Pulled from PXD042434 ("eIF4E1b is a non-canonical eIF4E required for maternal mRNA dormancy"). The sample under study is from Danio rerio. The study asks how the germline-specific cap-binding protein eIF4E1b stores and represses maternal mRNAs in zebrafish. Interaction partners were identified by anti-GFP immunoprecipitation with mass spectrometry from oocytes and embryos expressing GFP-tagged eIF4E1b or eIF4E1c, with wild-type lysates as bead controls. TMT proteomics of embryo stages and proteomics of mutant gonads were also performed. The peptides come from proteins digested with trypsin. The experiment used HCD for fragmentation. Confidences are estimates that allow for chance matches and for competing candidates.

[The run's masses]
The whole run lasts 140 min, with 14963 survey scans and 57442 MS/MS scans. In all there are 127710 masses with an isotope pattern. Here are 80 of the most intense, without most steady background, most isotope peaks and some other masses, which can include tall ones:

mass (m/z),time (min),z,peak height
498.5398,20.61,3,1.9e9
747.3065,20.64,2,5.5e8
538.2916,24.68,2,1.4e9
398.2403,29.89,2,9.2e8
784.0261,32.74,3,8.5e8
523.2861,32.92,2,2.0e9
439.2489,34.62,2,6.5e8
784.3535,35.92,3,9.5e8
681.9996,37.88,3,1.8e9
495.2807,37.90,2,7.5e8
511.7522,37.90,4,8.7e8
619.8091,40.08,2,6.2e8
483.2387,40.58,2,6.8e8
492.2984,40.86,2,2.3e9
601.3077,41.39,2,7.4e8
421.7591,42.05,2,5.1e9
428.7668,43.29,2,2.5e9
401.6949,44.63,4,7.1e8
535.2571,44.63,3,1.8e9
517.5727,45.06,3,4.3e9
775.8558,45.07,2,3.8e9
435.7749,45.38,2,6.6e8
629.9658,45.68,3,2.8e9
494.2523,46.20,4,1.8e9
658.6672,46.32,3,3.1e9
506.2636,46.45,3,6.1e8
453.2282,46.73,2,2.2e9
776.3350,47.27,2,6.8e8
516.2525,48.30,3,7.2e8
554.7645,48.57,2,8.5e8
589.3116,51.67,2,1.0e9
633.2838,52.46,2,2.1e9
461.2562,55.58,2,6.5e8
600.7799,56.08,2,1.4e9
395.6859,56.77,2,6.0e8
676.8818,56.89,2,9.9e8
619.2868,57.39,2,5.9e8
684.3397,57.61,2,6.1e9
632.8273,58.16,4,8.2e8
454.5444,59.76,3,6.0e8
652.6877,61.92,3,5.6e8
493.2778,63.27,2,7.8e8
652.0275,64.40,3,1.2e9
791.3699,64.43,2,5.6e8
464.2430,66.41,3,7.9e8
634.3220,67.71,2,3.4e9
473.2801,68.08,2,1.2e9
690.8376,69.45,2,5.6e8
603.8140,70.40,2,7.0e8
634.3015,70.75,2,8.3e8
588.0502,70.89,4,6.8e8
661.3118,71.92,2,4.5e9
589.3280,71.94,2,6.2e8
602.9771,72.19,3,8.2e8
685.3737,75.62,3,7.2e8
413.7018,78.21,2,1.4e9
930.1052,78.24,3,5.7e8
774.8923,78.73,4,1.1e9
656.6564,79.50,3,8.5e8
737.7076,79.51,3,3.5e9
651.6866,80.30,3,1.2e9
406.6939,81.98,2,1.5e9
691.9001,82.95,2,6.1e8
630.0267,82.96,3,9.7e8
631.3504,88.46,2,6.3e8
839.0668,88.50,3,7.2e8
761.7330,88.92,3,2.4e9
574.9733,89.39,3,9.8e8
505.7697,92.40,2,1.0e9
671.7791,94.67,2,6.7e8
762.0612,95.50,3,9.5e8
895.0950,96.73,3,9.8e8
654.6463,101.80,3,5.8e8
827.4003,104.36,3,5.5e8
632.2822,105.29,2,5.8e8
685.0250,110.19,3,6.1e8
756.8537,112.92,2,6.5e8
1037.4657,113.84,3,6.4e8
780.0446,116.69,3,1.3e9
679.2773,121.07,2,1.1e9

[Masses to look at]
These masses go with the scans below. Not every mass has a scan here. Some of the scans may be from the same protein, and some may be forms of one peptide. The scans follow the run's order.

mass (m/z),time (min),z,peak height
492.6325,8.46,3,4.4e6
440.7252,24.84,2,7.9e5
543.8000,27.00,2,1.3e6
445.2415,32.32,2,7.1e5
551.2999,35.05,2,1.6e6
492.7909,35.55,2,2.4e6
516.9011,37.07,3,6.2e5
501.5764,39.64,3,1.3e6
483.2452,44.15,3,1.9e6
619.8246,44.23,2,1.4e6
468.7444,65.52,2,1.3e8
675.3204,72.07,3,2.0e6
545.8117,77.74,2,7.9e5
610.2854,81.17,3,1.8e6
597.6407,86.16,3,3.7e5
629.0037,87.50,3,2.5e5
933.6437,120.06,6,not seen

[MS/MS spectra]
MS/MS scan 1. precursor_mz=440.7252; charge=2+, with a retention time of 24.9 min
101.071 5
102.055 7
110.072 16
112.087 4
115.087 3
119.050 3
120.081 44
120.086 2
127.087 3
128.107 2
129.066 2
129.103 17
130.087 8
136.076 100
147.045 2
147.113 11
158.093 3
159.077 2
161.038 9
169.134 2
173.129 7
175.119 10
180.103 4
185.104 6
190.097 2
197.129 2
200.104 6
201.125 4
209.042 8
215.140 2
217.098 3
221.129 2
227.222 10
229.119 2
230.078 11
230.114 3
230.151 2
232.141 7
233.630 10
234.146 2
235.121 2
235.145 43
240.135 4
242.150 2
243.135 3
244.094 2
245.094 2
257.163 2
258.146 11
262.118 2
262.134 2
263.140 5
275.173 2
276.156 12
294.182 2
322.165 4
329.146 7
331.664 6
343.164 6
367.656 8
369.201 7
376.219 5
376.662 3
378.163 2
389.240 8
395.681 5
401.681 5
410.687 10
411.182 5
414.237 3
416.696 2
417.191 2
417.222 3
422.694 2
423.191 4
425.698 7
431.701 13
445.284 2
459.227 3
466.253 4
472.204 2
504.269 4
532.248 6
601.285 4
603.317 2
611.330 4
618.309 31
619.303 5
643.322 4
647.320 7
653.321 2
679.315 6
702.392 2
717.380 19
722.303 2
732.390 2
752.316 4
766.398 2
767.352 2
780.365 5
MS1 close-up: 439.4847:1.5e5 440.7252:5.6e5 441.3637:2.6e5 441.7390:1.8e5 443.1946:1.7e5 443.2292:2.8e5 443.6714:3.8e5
What each peak is:
y1: 147.113
y2: 276.156
y3: 389.240
y4: 504.269
y5: 618.309
y6: 717.380
b2: 263.140
y1-H2O: 129.103
y1-NH3: 130.087
y2-H2O: 258.146
y5-NH3: 601.285
a2: 235.145
int. VND: 329.146
int. NDI: 343.164
int. NDIE: 472.204
imm(E): 102.055
imm(Y): 136.076
Rank 1: YVNDIEK
Match confidence: probable
Source protein: KN motif and ankyrin repeat domain-containing protein 2 (kank2, X1WE18)

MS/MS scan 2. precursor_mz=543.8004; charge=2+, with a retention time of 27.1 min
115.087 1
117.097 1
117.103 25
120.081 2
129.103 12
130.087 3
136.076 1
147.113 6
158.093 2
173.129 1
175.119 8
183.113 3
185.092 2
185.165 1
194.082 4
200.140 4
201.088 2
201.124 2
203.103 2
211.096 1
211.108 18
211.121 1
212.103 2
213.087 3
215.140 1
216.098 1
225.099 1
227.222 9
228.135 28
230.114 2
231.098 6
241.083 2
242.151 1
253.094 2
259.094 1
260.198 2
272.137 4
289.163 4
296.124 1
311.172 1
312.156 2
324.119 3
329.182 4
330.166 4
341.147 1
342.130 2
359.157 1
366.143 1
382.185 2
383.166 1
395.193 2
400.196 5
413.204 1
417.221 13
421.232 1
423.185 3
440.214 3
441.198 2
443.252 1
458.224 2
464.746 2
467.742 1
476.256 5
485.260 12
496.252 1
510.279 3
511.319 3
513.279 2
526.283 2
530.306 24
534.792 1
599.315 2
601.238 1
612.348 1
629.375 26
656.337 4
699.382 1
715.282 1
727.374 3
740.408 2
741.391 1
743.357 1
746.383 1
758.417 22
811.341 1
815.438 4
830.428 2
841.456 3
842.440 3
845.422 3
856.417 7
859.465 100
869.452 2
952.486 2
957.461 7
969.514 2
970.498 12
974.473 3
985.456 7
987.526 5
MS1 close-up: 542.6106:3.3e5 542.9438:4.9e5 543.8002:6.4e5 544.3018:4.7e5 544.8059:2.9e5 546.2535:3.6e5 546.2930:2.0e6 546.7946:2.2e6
What each peak is:
y1: 175.119
y2: 289.163
y3: 417.221
y4: 530.306
y5: 629.375
y6: 758.417
y7: 859.465
y8: 987.526
b2: 228.135
b3: 329.182
b4: 458.224
y1-NH3: 158.093
y2-NH3: 272.137
y3-NH3: 400.196
y4-NH3: 513.279
y5-NH3: 612.348
y6-H2O: 740.408
y6-NH3: 741.391
y7-H2O: 841.456
y7-NH3: 842.440
y7-H2O++: 421.232
y8-H2O: 969.514
y8-NH3: 970.498
y8-H2O++: 485.260
b2-NH3: 211.108
b3-H2O: 311.172
b3-NH3: 312.156
b4-H2O: 440.214
b4-NH3: 441.198
a2: 200.140
prec-H2O++: 534.792
int. TE-CO: 203.103
int. QT-H2O: 212.103
int. TE-H2O: 213.087
int. QT: 230.114
int. TE: 231.098
int. IQ: 242.151
int. TEV: 330.166
int. QTE-H2O: 341.147
int. QTE: 359.157
int. TEVI: 443.252
Rank 1: VQTEVIQNR
Match confidence: secure
Source protein: EBNA1 binding protein 2-like (ebna1bp2, Q6DRD0)

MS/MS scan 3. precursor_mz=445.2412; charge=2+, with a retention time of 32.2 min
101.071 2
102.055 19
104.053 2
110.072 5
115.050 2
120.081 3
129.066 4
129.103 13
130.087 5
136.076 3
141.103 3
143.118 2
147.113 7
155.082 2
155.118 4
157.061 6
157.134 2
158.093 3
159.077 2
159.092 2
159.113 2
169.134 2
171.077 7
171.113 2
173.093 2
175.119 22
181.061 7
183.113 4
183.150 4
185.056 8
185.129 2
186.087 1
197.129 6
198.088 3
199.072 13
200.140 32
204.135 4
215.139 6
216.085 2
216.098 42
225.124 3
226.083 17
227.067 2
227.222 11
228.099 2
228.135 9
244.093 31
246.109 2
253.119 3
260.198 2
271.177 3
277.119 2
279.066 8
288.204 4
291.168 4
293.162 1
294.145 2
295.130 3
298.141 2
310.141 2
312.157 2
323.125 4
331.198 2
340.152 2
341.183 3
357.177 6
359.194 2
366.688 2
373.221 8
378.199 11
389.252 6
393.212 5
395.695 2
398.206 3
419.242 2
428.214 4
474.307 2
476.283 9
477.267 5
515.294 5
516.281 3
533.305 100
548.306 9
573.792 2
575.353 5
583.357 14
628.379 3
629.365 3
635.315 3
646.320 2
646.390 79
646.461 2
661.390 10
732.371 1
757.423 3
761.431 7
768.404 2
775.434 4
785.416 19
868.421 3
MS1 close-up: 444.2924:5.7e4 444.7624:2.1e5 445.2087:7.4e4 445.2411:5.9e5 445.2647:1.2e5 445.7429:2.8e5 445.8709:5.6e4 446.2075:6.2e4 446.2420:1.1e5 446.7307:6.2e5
What each peak is:
y1: 175.119
y2: 288.204
y3: 389.252
y4: 476.283
y5: 533.305
y6: 646.390
y7: 775.434
b2: 244.093
b3: 357.177
y1-NH3: 158.093
y2-NH3: 271.177
y5-H2O: 515.294
y5-NH3: 516.281
y6-H2O: 628.379
y6-NH3: 629.365
y7-H2O: 757.423
b2-H2O: 226.083
b2-NH3: 227.067
b3-NH3: 340.152
a2: 216.098
int. LG-CO: 143.118
int. LG: 171.113
int. TL-H2O: 197.129
int. TL: 215.139
int. GST-H2O: 228.099
int. GST: 246.109
int. LGST: 359.194
imm(E): 102.055
Rank 1: NELGSTLR
Match confidence: secure
Source protein: Avidin (avd, E7F650)

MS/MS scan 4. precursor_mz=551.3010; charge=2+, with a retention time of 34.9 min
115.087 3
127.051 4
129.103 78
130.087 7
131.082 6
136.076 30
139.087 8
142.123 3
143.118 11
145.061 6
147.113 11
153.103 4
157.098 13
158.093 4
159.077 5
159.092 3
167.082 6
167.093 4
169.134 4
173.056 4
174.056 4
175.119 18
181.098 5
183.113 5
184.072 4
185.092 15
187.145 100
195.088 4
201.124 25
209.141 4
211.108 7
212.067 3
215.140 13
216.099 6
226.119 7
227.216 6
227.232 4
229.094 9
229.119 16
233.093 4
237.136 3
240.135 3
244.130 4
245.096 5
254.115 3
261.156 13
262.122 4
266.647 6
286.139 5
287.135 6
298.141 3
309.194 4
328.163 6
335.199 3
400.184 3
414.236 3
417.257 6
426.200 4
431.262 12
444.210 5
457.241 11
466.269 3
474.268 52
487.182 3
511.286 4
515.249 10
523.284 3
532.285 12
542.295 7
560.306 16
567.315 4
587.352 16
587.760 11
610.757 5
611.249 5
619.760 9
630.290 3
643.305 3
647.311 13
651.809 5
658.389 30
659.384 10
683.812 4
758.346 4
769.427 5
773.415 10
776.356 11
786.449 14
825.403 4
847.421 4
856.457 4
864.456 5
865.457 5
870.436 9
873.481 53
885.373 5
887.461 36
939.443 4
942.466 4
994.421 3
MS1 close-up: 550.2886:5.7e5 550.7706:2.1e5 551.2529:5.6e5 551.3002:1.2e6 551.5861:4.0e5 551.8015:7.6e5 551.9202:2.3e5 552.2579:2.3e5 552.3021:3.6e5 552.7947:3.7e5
What each peak is:
y1: 147.113
y2: 261.156
y4: 431.262
y5: 560.306
y7: 773.415
y8: 887.461
b2: 215.140
b5: 542.295
y1-H2O: 129.103
y1-NH3: 130.087
y2-NH3: 244.130
y4-NH3: 414.236
y8-NH3: 870.436
b4-NH3: 426.200
a2: 187.145
int. VEG: 286.139
int. NNV: 328.163
int. NVEG: 400.184
Rank 1: TINNVEGLNK
Match confidence: secure
Source protein: EBNA1 binding protein 2-like (ebna1bp2, Q6DRD0)

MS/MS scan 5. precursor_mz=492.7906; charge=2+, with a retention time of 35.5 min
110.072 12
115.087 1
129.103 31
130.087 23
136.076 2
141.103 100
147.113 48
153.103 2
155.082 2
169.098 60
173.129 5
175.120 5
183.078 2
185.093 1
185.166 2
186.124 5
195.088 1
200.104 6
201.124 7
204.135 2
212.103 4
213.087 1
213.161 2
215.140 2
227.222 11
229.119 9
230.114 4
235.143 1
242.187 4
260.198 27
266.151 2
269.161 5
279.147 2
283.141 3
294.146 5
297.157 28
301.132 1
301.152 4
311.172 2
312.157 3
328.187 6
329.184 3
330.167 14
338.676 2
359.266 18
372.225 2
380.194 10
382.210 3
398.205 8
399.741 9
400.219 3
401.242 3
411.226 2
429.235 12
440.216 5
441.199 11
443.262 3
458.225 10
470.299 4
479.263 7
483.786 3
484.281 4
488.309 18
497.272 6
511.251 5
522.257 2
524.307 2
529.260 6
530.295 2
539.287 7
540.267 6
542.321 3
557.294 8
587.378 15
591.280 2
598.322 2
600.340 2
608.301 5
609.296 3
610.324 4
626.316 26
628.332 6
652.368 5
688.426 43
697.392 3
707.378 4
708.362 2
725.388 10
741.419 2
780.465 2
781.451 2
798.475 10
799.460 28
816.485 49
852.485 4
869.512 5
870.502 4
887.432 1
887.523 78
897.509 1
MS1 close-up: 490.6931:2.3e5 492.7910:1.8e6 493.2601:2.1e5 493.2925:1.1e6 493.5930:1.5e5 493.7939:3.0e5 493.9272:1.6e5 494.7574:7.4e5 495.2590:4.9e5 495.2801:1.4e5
What each peak is:
y1: 147.113
y2: 260.198
y3: 359.266
y4: 488.309
y8: 887.523
b5: 497.272
b6: 626.316
b7: 725.388
y1-H2O: 129.103
y1-NH3: 130.087
y2-H2O: 242.187
y4-H2O: 470.299
y8-H2O: 869.512
y8-NH3: 870.502
b3-H2O: 266.151
b5-H2O: 479.263
b6-H2O: 608.301
b7-H2O: 707.378
b7-NH3: 708.362
a6: 598.322
a7: 697.392
prec-H2O++: 483.786
prec-NH3++: 484.281
int. SVN-H2O: 283.141
int. SVN: 301.152
int. VSVN: 400.219
Rank 1: PVSVNEVLK
Match confidence: favoured
Not ruled out: (pyro)-QKKEEVLK [outside chance]
More than one peptide fits the precursor and some of the fragments.

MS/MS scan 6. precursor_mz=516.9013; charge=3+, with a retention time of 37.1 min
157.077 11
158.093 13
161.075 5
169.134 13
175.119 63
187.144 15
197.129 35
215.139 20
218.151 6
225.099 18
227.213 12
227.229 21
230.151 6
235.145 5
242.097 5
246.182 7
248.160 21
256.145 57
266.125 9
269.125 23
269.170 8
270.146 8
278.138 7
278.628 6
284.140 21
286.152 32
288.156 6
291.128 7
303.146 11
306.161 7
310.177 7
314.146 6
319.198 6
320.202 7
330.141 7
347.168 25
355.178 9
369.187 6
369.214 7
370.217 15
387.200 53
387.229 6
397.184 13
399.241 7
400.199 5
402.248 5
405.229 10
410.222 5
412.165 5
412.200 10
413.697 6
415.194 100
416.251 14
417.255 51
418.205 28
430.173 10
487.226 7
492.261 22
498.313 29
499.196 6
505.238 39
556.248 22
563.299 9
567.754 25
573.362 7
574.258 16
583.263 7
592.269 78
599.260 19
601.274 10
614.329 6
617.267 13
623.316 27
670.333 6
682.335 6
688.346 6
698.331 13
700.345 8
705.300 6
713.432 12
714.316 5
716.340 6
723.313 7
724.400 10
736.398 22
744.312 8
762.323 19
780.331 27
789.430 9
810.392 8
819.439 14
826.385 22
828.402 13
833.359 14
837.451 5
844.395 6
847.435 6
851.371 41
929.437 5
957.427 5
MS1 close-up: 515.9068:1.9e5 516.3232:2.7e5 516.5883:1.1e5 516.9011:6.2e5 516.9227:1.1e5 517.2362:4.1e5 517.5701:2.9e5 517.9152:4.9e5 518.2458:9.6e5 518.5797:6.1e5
What each peak is: -
Rank 1: no reliable match

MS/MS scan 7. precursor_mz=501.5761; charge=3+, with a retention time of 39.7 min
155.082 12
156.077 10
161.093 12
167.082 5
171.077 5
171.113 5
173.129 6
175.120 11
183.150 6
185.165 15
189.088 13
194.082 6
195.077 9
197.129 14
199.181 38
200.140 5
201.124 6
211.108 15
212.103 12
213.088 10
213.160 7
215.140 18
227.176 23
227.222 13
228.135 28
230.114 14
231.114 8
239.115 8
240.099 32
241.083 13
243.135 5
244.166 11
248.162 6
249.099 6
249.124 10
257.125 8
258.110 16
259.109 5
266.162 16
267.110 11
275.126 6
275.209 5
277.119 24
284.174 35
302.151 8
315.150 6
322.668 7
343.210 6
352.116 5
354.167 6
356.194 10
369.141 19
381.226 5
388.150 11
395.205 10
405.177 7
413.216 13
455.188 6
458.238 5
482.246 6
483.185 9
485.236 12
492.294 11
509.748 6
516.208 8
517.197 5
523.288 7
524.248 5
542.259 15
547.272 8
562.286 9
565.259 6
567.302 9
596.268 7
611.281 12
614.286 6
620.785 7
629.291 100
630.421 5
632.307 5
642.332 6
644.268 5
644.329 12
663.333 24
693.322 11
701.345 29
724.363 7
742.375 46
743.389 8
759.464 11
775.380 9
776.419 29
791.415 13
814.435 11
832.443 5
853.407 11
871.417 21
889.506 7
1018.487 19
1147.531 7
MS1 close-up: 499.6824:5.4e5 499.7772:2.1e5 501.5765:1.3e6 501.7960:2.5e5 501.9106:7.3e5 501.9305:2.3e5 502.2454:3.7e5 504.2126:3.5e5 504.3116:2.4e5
What each peak is:
y2: 284.174
y3: 413.216
y4: 542.259
y5: 629.291
y5++: 315.150
y6: 742.375
y7: 871.417
y8: 1018.487
y8++: 509.748
y9: 1147.531
b2: 228.135
b3: 356.194
b4: 485.236
b5: 632.307
y2-H2O: 266.162
y3-H2O: 395.205
y4-H2O: 524.248
y5-H2O: 611.281
y6-H2O: 724.363
y7-H2O: 853.407
y9-H2O++: 565.259
y11-H2O++: 693.322
b2-NH3: 211.108
a2: 200.140
int. QEF: 405.177
int. SEEH: 483.185
Rank 1: VQQEFELSEEHK
Match confidence: secure
Source protein: Small ribosomal subunit protein mS39 (ptcd3, Q32LU7)

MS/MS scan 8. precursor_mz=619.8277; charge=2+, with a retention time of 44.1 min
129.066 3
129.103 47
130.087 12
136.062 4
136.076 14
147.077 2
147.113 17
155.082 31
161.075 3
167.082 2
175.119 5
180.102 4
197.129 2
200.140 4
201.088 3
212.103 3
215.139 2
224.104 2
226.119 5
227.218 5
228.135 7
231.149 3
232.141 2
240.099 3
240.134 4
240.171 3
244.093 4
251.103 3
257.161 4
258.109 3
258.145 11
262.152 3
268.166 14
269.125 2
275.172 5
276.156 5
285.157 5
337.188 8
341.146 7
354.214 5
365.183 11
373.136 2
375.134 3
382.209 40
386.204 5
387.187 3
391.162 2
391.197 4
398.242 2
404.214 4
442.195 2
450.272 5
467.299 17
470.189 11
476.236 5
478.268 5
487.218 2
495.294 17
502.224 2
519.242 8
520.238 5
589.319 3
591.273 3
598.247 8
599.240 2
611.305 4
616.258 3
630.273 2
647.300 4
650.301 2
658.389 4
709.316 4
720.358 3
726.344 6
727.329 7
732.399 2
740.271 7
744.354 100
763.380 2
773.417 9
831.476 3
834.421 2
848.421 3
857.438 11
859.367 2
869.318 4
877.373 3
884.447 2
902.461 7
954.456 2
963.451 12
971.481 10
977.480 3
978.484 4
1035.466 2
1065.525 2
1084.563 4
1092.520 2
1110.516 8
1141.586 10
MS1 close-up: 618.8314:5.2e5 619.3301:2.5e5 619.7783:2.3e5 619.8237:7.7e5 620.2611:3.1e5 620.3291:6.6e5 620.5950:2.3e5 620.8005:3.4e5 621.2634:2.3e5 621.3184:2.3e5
What each peak is:
y1: 147.113
y2: 275.172
y3: 404.214
y4: 519.242
y5: 647.300
y6: 744.354
y7: 857.438
y8: 971.481
y9: 1084.563
y10: 1141.586
b2: 155.082
b3: 268.166
b4: 382.209
b5: 495.294
y1-H2O: 129.103
y1-NH3: 130.087
y2-H2O: 257.161
y2-NH3: 258.145
y3-H2O: 386.204
y3-NH3: 387.187
y5-NH3: 630.273
y6-H2O: 726.344
y6-NH3: 727.329
y8-NH3: 954.456
b4-NH3: 365.183
b5-NH3: 478.268
a3: 240.171
a4: 354.214
a5: 467.299
prec-NH3++: 611.305
int. LN-CO: 200.140
int. PQ: 226.119
int. LN: 228.135
int. EQ-H2O: 240.099
int. QD: 244.093
int. EQ: 258.109
int. GLN: 285.157
int. PQD: 341.146
int. QDE: 373.136
int. GLNI: 398.242
int. PQDE: 470.189
int. PQDEQ: 598.247
Rank 1: PGLNIPQDEQK
Match confidence: probable
Source protein: EBNA1 binding protein 2-like (ebna1bp2, Q6DRD0)

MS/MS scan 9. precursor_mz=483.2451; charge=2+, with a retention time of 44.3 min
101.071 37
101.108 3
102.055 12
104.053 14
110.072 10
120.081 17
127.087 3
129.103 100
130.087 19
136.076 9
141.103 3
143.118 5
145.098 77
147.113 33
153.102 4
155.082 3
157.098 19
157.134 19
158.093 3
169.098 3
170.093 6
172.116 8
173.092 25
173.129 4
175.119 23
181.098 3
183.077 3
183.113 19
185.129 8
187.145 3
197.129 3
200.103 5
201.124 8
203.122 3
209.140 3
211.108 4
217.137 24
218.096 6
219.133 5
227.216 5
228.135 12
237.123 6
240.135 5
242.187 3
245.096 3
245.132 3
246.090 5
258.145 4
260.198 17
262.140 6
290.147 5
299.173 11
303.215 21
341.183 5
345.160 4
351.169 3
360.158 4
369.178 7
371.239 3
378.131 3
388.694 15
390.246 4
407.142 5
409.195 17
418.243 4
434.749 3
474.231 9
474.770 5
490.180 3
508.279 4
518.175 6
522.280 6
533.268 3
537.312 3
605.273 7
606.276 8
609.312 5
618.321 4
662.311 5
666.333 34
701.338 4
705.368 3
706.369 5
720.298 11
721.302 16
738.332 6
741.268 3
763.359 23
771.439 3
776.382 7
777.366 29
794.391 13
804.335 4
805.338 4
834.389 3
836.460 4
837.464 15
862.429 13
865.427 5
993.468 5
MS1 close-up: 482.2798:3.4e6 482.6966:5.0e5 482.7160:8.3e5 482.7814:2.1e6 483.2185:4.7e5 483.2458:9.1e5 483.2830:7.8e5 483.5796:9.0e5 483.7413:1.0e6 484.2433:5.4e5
What each peak is: -
Rank 1: no reliable match
Part of the spectrum fits: GVAINMVTEDDKR, 3+, precursor 483.24. Ions: b2 157.098, y1 175.119, b3 228.135, y2 303.215, y3 418.243, y4 533.268, y5 662.311, y6 763.359, y7 862.429, y8 993.468

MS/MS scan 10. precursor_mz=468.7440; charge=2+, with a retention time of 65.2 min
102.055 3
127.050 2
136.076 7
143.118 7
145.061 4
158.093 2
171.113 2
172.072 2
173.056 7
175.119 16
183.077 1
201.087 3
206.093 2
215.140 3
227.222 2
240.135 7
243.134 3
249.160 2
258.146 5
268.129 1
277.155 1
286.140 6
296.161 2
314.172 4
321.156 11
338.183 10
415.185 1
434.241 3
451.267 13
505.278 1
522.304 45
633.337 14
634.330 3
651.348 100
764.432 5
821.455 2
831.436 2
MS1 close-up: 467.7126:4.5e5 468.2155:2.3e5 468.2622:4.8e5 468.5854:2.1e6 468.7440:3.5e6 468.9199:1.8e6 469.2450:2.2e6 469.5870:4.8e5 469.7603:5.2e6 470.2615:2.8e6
What each peak is:
y1: 175.119
y5: 651.348
y6: 764.432
y7: 821.455
b2: 173.056
b3: 286.140
y1-NH3: 158.093
b3-H2O: 268.129
a2: 145.061
a3: 258.146
int. GL-CO: 143.118
int. GL: 171.113
imm(E): 102.055
Rank 1: DGLVTFER
Match confidence: secure
Source protein: poly(ADP-ribose) glycohydrolase (pargl, A0A0R4ITH7)

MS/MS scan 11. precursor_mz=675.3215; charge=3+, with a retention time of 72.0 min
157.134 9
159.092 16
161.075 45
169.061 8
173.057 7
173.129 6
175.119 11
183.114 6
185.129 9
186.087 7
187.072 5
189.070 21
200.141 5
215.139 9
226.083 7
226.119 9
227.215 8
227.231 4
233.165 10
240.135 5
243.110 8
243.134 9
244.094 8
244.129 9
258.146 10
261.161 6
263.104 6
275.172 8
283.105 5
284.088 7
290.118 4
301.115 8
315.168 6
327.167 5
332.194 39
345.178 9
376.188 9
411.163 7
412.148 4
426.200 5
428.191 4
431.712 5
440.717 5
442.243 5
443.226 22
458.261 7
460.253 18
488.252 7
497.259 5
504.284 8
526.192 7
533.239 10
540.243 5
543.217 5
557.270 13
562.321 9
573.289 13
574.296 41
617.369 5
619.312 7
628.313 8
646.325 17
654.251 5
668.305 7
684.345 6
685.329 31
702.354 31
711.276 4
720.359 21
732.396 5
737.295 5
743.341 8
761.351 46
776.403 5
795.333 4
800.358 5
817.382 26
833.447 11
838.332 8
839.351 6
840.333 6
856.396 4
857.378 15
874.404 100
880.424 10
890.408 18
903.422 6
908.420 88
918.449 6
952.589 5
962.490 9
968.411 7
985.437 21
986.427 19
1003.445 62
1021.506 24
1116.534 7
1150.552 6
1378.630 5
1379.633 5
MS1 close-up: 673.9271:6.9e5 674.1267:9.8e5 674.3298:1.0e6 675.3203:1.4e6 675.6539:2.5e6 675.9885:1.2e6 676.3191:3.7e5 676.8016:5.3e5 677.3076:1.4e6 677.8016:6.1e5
What each peak is:
y2: 275.172
y3: 332.194
y4: 460.253
y5: 574.296
y6: 702.354
y7: 817.382
y8: 874.404
y9: 1003.445
y10: 1116.534
y12: 1378.630
y16++: 918.449
b2: 189.070
b3: 290.118
b5: 533.239
b6: 646.325
b7: 761.351
b8: 908.420
b9: 1021.506
b10: 1150.552
y2-NH3: 258.146
y3-NH3: 315.168
y4-H2O: 442.243
y4-NH3: 443.226
y5-NH3: 557.270
y6-NH3: 685.329
y7-NH3: 800.358
y8-H2O: 856.396
y8-NH3: 857.378
y9-H2O: 985.437
y9-NH3: 986.427
b6-H2O: 628.313
b7-H2O: 743.341
b8-H2O: 890.408
a2: 161.075
a8: 880.424
int. EG-H2O: 169.061
int. GD: 173.057
int. QG: 186.087
int. EG: 187.072
int. LE-CO: 215.139
int. FL-CO: 233.165
int. QN: 243.110
int. LE: 243.134
int. DQ: 244.094
int. DK: 244.129
int. FL: 261.161
int. DF: 263.104
int. GDQ: 301.115
int. TDK-H2O: 327.167
int. TDK: 345.178
int. LDF: 376.188
int. QNQG: 428.191
int. TDKL: 458.261
int. KLDF: 504.284
y12 isotope: 1379.633
Rank 1: GMTDKLDFLEGDQNQGQK
Match confidence: secure
Source protein: EBNA1 binding protein 2-like (ebna1bp2, Q6DRD0)

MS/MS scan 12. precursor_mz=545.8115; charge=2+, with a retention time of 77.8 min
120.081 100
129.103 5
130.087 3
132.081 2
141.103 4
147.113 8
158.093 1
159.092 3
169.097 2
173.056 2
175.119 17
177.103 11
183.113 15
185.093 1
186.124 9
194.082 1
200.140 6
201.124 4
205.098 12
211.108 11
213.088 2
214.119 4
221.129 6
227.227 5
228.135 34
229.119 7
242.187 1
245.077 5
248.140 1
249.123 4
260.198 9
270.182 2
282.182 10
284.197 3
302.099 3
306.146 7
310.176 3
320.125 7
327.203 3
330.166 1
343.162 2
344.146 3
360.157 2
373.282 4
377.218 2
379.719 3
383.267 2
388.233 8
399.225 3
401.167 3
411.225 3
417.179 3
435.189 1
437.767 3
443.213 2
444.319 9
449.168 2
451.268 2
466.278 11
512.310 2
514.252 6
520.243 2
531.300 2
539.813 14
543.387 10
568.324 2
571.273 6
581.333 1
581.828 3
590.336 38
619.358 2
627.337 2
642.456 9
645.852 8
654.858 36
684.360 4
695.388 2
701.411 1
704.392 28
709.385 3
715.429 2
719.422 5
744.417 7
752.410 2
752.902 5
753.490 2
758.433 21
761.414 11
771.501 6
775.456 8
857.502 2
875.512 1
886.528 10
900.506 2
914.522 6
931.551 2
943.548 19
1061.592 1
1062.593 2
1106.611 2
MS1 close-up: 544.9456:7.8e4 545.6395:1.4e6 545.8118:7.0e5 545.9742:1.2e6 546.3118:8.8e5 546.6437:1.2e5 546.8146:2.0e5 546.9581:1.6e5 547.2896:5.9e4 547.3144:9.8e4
What each peak is:
y1: 147.113
y2: 260.198
y3: 373.282
y4: 444.319
y5: 543.387
y6: 642.456
y7: 771.501
y8: 886.528
y9: 943.548
b2: 205.098
b3: 320.125
b4: 449.168
y1-H2O: 129.103
y1-NH3: 130.087
y2-H2O: 242.187
y7-H2O: 753.490
a2: 177.103
int. VVA: 270.182
int. VAI: 284.197
int. GDE: 302.099
int. DEV: 344.146
int. VVAI: 383.267
int. EVVA: 399.225
int. GDEV: 401.167
int. DEVV: 443.213
imm(F): 120.081
Rank 1: FGDEVVAIIK
Match confidence: secure
Source protein: Dedicator of cytokinesis protein 7 isoform X1 (dock6, A0AB32TJM6)

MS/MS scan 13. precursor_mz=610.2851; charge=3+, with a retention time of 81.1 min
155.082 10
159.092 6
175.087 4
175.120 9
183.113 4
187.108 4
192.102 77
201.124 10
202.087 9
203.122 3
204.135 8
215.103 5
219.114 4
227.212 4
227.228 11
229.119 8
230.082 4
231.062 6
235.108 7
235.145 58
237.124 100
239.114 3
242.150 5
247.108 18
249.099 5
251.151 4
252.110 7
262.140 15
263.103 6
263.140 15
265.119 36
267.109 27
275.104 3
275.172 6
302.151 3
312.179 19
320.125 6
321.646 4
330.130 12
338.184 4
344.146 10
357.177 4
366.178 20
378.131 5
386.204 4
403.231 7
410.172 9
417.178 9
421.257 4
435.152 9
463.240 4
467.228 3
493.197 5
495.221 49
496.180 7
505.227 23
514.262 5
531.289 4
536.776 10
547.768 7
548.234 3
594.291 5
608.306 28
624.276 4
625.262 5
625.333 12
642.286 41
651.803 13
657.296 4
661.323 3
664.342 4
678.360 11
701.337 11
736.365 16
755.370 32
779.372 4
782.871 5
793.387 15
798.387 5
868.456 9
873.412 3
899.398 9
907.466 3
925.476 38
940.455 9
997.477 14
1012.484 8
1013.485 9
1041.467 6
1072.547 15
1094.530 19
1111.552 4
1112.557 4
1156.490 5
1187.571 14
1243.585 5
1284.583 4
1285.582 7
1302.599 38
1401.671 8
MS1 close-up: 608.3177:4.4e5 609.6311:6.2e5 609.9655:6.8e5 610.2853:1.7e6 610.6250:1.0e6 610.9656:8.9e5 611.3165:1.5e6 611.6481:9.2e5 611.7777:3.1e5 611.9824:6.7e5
What each peak is:
y2: 262.140
y4: 505.227
y5++: 321.646
y6: 755.370
y7: 868.456
y8: 925.476
y8++: 463.240
y9: 1072.547
y9++: 536.776
y10++: 594.291
y11: 1302.599
y11++: 651.803
y12: 1401.671
y12++: 701.337
y13++: 782.871
b2: 265.119
b10: 1187.571
y5-NH3: 625.262
y8-H2O: 907.466
y11-H2O: 1284.583
y11-NH3: 1285.582
b2-H2O: 247.108
b3-H2O: 410.172
a2: 237.124
int. DFG: 320.125
int. VDD: 330.130
int. DDF: 378.131
int. GLLH: 421.257
int. DDFG: 435.152
int. YVDD: 493.197
int. HNED: 496.180
Rank 1: YTYVDDFGLLHNEDK
Match confidence: secure
Source protein: P2X purinoceptor 4a (p2rx4a, F8W463)

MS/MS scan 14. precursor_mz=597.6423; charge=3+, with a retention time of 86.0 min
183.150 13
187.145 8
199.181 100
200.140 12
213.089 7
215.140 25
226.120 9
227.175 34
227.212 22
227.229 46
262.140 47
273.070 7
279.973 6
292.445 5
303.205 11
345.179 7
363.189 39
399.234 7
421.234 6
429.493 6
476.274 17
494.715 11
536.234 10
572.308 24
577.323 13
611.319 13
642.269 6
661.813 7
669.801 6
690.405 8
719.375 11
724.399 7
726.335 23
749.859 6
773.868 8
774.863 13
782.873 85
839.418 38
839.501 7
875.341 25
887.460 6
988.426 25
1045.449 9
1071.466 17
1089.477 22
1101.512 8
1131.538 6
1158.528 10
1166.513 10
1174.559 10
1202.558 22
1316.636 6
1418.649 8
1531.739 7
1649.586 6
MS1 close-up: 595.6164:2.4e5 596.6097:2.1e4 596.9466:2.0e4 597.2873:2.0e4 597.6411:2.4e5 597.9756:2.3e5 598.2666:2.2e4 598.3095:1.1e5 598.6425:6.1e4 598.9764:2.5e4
What each peak is:
y2: 262.140
y3: 363.189
y4: 476.274
y5: 577.323
y6: 690.405
y10: 1166.513
y11++: 661.813
y12++: 726.335
y13++: 782.873
y14++: 839.418
b2: 227.175
b9: 1101.512
y3-H2O: 345.179
y13-H2O++: 773.868
a2: 199.181
int. LT-CO: 187.145
int. PD: 213.089
int. LT: 215.140
Rank 1: ILLERPDC[+45.9877]DLTLTDK
Match confidence: probable
Source protein: a variant or close relative of KN motif and ankyrin repeat domain-containing protein 2 (kank2, X1WE18)

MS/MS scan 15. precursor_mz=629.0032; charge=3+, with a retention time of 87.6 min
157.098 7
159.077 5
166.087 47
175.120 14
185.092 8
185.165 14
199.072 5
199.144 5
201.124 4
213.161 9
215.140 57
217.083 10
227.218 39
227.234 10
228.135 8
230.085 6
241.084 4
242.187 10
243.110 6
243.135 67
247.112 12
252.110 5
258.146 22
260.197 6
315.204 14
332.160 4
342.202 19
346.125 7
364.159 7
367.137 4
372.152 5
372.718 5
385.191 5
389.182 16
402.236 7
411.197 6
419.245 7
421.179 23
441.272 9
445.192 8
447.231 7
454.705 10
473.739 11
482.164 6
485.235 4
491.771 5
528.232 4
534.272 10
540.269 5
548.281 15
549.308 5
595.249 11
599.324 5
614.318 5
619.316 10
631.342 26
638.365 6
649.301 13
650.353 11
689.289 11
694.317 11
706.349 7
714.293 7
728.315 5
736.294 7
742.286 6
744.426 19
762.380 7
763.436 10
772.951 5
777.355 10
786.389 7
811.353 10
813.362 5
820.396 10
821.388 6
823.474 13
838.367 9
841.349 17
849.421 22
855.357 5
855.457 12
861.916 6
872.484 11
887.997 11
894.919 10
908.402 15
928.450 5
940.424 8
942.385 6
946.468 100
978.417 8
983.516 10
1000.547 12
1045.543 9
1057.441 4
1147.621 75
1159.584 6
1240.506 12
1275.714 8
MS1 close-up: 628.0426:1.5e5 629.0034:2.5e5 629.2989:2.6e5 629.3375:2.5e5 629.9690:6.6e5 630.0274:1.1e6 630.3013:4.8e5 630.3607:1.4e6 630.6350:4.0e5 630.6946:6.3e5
What each peak is:
y2: 260.197
y5: 631.342
y6: 744.426
y6++: 372.718
y7: 872.484
y8: 1000.547
b2: 243.135
b3: 342.202
b4: 441.272
b7: 786.389
y2-H2O: 242.187
y5-NH3: 614.318
y7-NH3: 855.457
y8-NH3: 983.516
y8-H2O++: 491.771
a2: 215.140
int. SEE: 346.125
int. NQE: 372.152
int. VSEE: 445.192
int. EVQQ: 485.235
Rank 1: LEVVSEEVQQINQEIK
Match confidence: secure
Source protein: Rapunzel 4 (rpz4, Q569P1)

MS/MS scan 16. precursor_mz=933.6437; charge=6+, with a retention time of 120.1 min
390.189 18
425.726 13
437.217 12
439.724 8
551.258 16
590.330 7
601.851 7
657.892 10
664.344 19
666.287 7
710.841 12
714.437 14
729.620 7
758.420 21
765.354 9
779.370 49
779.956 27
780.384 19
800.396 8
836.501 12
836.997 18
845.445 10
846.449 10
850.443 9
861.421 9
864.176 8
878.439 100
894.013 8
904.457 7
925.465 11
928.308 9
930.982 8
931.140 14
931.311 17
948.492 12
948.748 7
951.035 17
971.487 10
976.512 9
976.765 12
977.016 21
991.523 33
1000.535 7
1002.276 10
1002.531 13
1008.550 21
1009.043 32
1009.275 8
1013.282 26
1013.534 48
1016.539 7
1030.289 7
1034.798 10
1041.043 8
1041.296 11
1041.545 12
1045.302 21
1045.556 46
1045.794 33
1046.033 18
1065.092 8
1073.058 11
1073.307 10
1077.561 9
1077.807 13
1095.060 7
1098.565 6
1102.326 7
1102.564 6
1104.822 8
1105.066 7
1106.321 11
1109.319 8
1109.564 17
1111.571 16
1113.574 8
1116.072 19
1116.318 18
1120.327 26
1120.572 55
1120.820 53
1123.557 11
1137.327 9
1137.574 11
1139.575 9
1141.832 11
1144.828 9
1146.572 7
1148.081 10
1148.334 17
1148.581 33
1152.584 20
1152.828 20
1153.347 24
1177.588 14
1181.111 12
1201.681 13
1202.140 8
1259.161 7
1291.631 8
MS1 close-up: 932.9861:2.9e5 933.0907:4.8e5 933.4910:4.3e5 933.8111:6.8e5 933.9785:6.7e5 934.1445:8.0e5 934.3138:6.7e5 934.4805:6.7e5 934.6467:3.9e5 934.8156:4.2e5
What each peak is: -
Rank 1: unassigned

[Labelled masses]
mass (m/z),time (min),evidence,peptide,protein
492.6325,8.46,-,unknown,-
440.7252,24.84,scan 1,YVNDIEK,kank2
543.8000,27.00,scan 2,VQTEVIQNR,ebna1bp2
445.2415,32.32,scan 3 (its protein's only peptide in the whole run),NELGSTLR,avd (rests on one peptide)
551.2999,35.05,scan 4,TINNVEGLNK,ebna1bp2
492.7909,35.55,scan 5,PVSVNEVLK (uncertain),-
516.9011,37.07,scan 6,unknown,-
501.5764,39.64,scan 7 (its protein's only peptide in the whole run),VQQEFELSEEHK,ptcd3 (rests on one peptide)
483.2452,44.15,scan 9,unknown,-
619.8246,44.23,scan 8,PGLNIPQDEQK,ebna1bp2
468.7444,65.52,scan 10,DGLVTFER,pargl
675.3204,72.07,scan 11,GMTDKLDFLEGDQNQGQK,ebna1bp2
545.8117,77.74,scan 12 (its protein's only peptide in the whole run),FGDEVVAIIK,dock6 (rests on one peptide)
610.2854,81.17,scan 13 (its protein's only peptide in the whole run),YTYVDDFGLLHNEDK,p2rx4a (rests on one peptide)
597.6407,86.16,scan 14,ILLERPDC[+45.9877]DLTLTDK,a variant or close relative of kank2
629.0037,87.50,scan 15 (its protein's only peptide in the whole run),LEVVSEEVQQINQEIK,rpz4 (rests on one peptide)
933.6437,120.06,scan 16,unknown,-

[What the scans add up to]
- Scans 1 and 14: 2 peptides of KN motif and ankyrin repeat domain-containing protein 2 (kank2, X1WE18) or of its close relatives.
- Scans 2, 4, 8 and 11: 4 peptides of EBNA1 binding protein 2-like (ebna1bp2, Q6DRD0). These scans cover residues 37-47, 49-58, 184-192 and 209-226 of its 308 residues.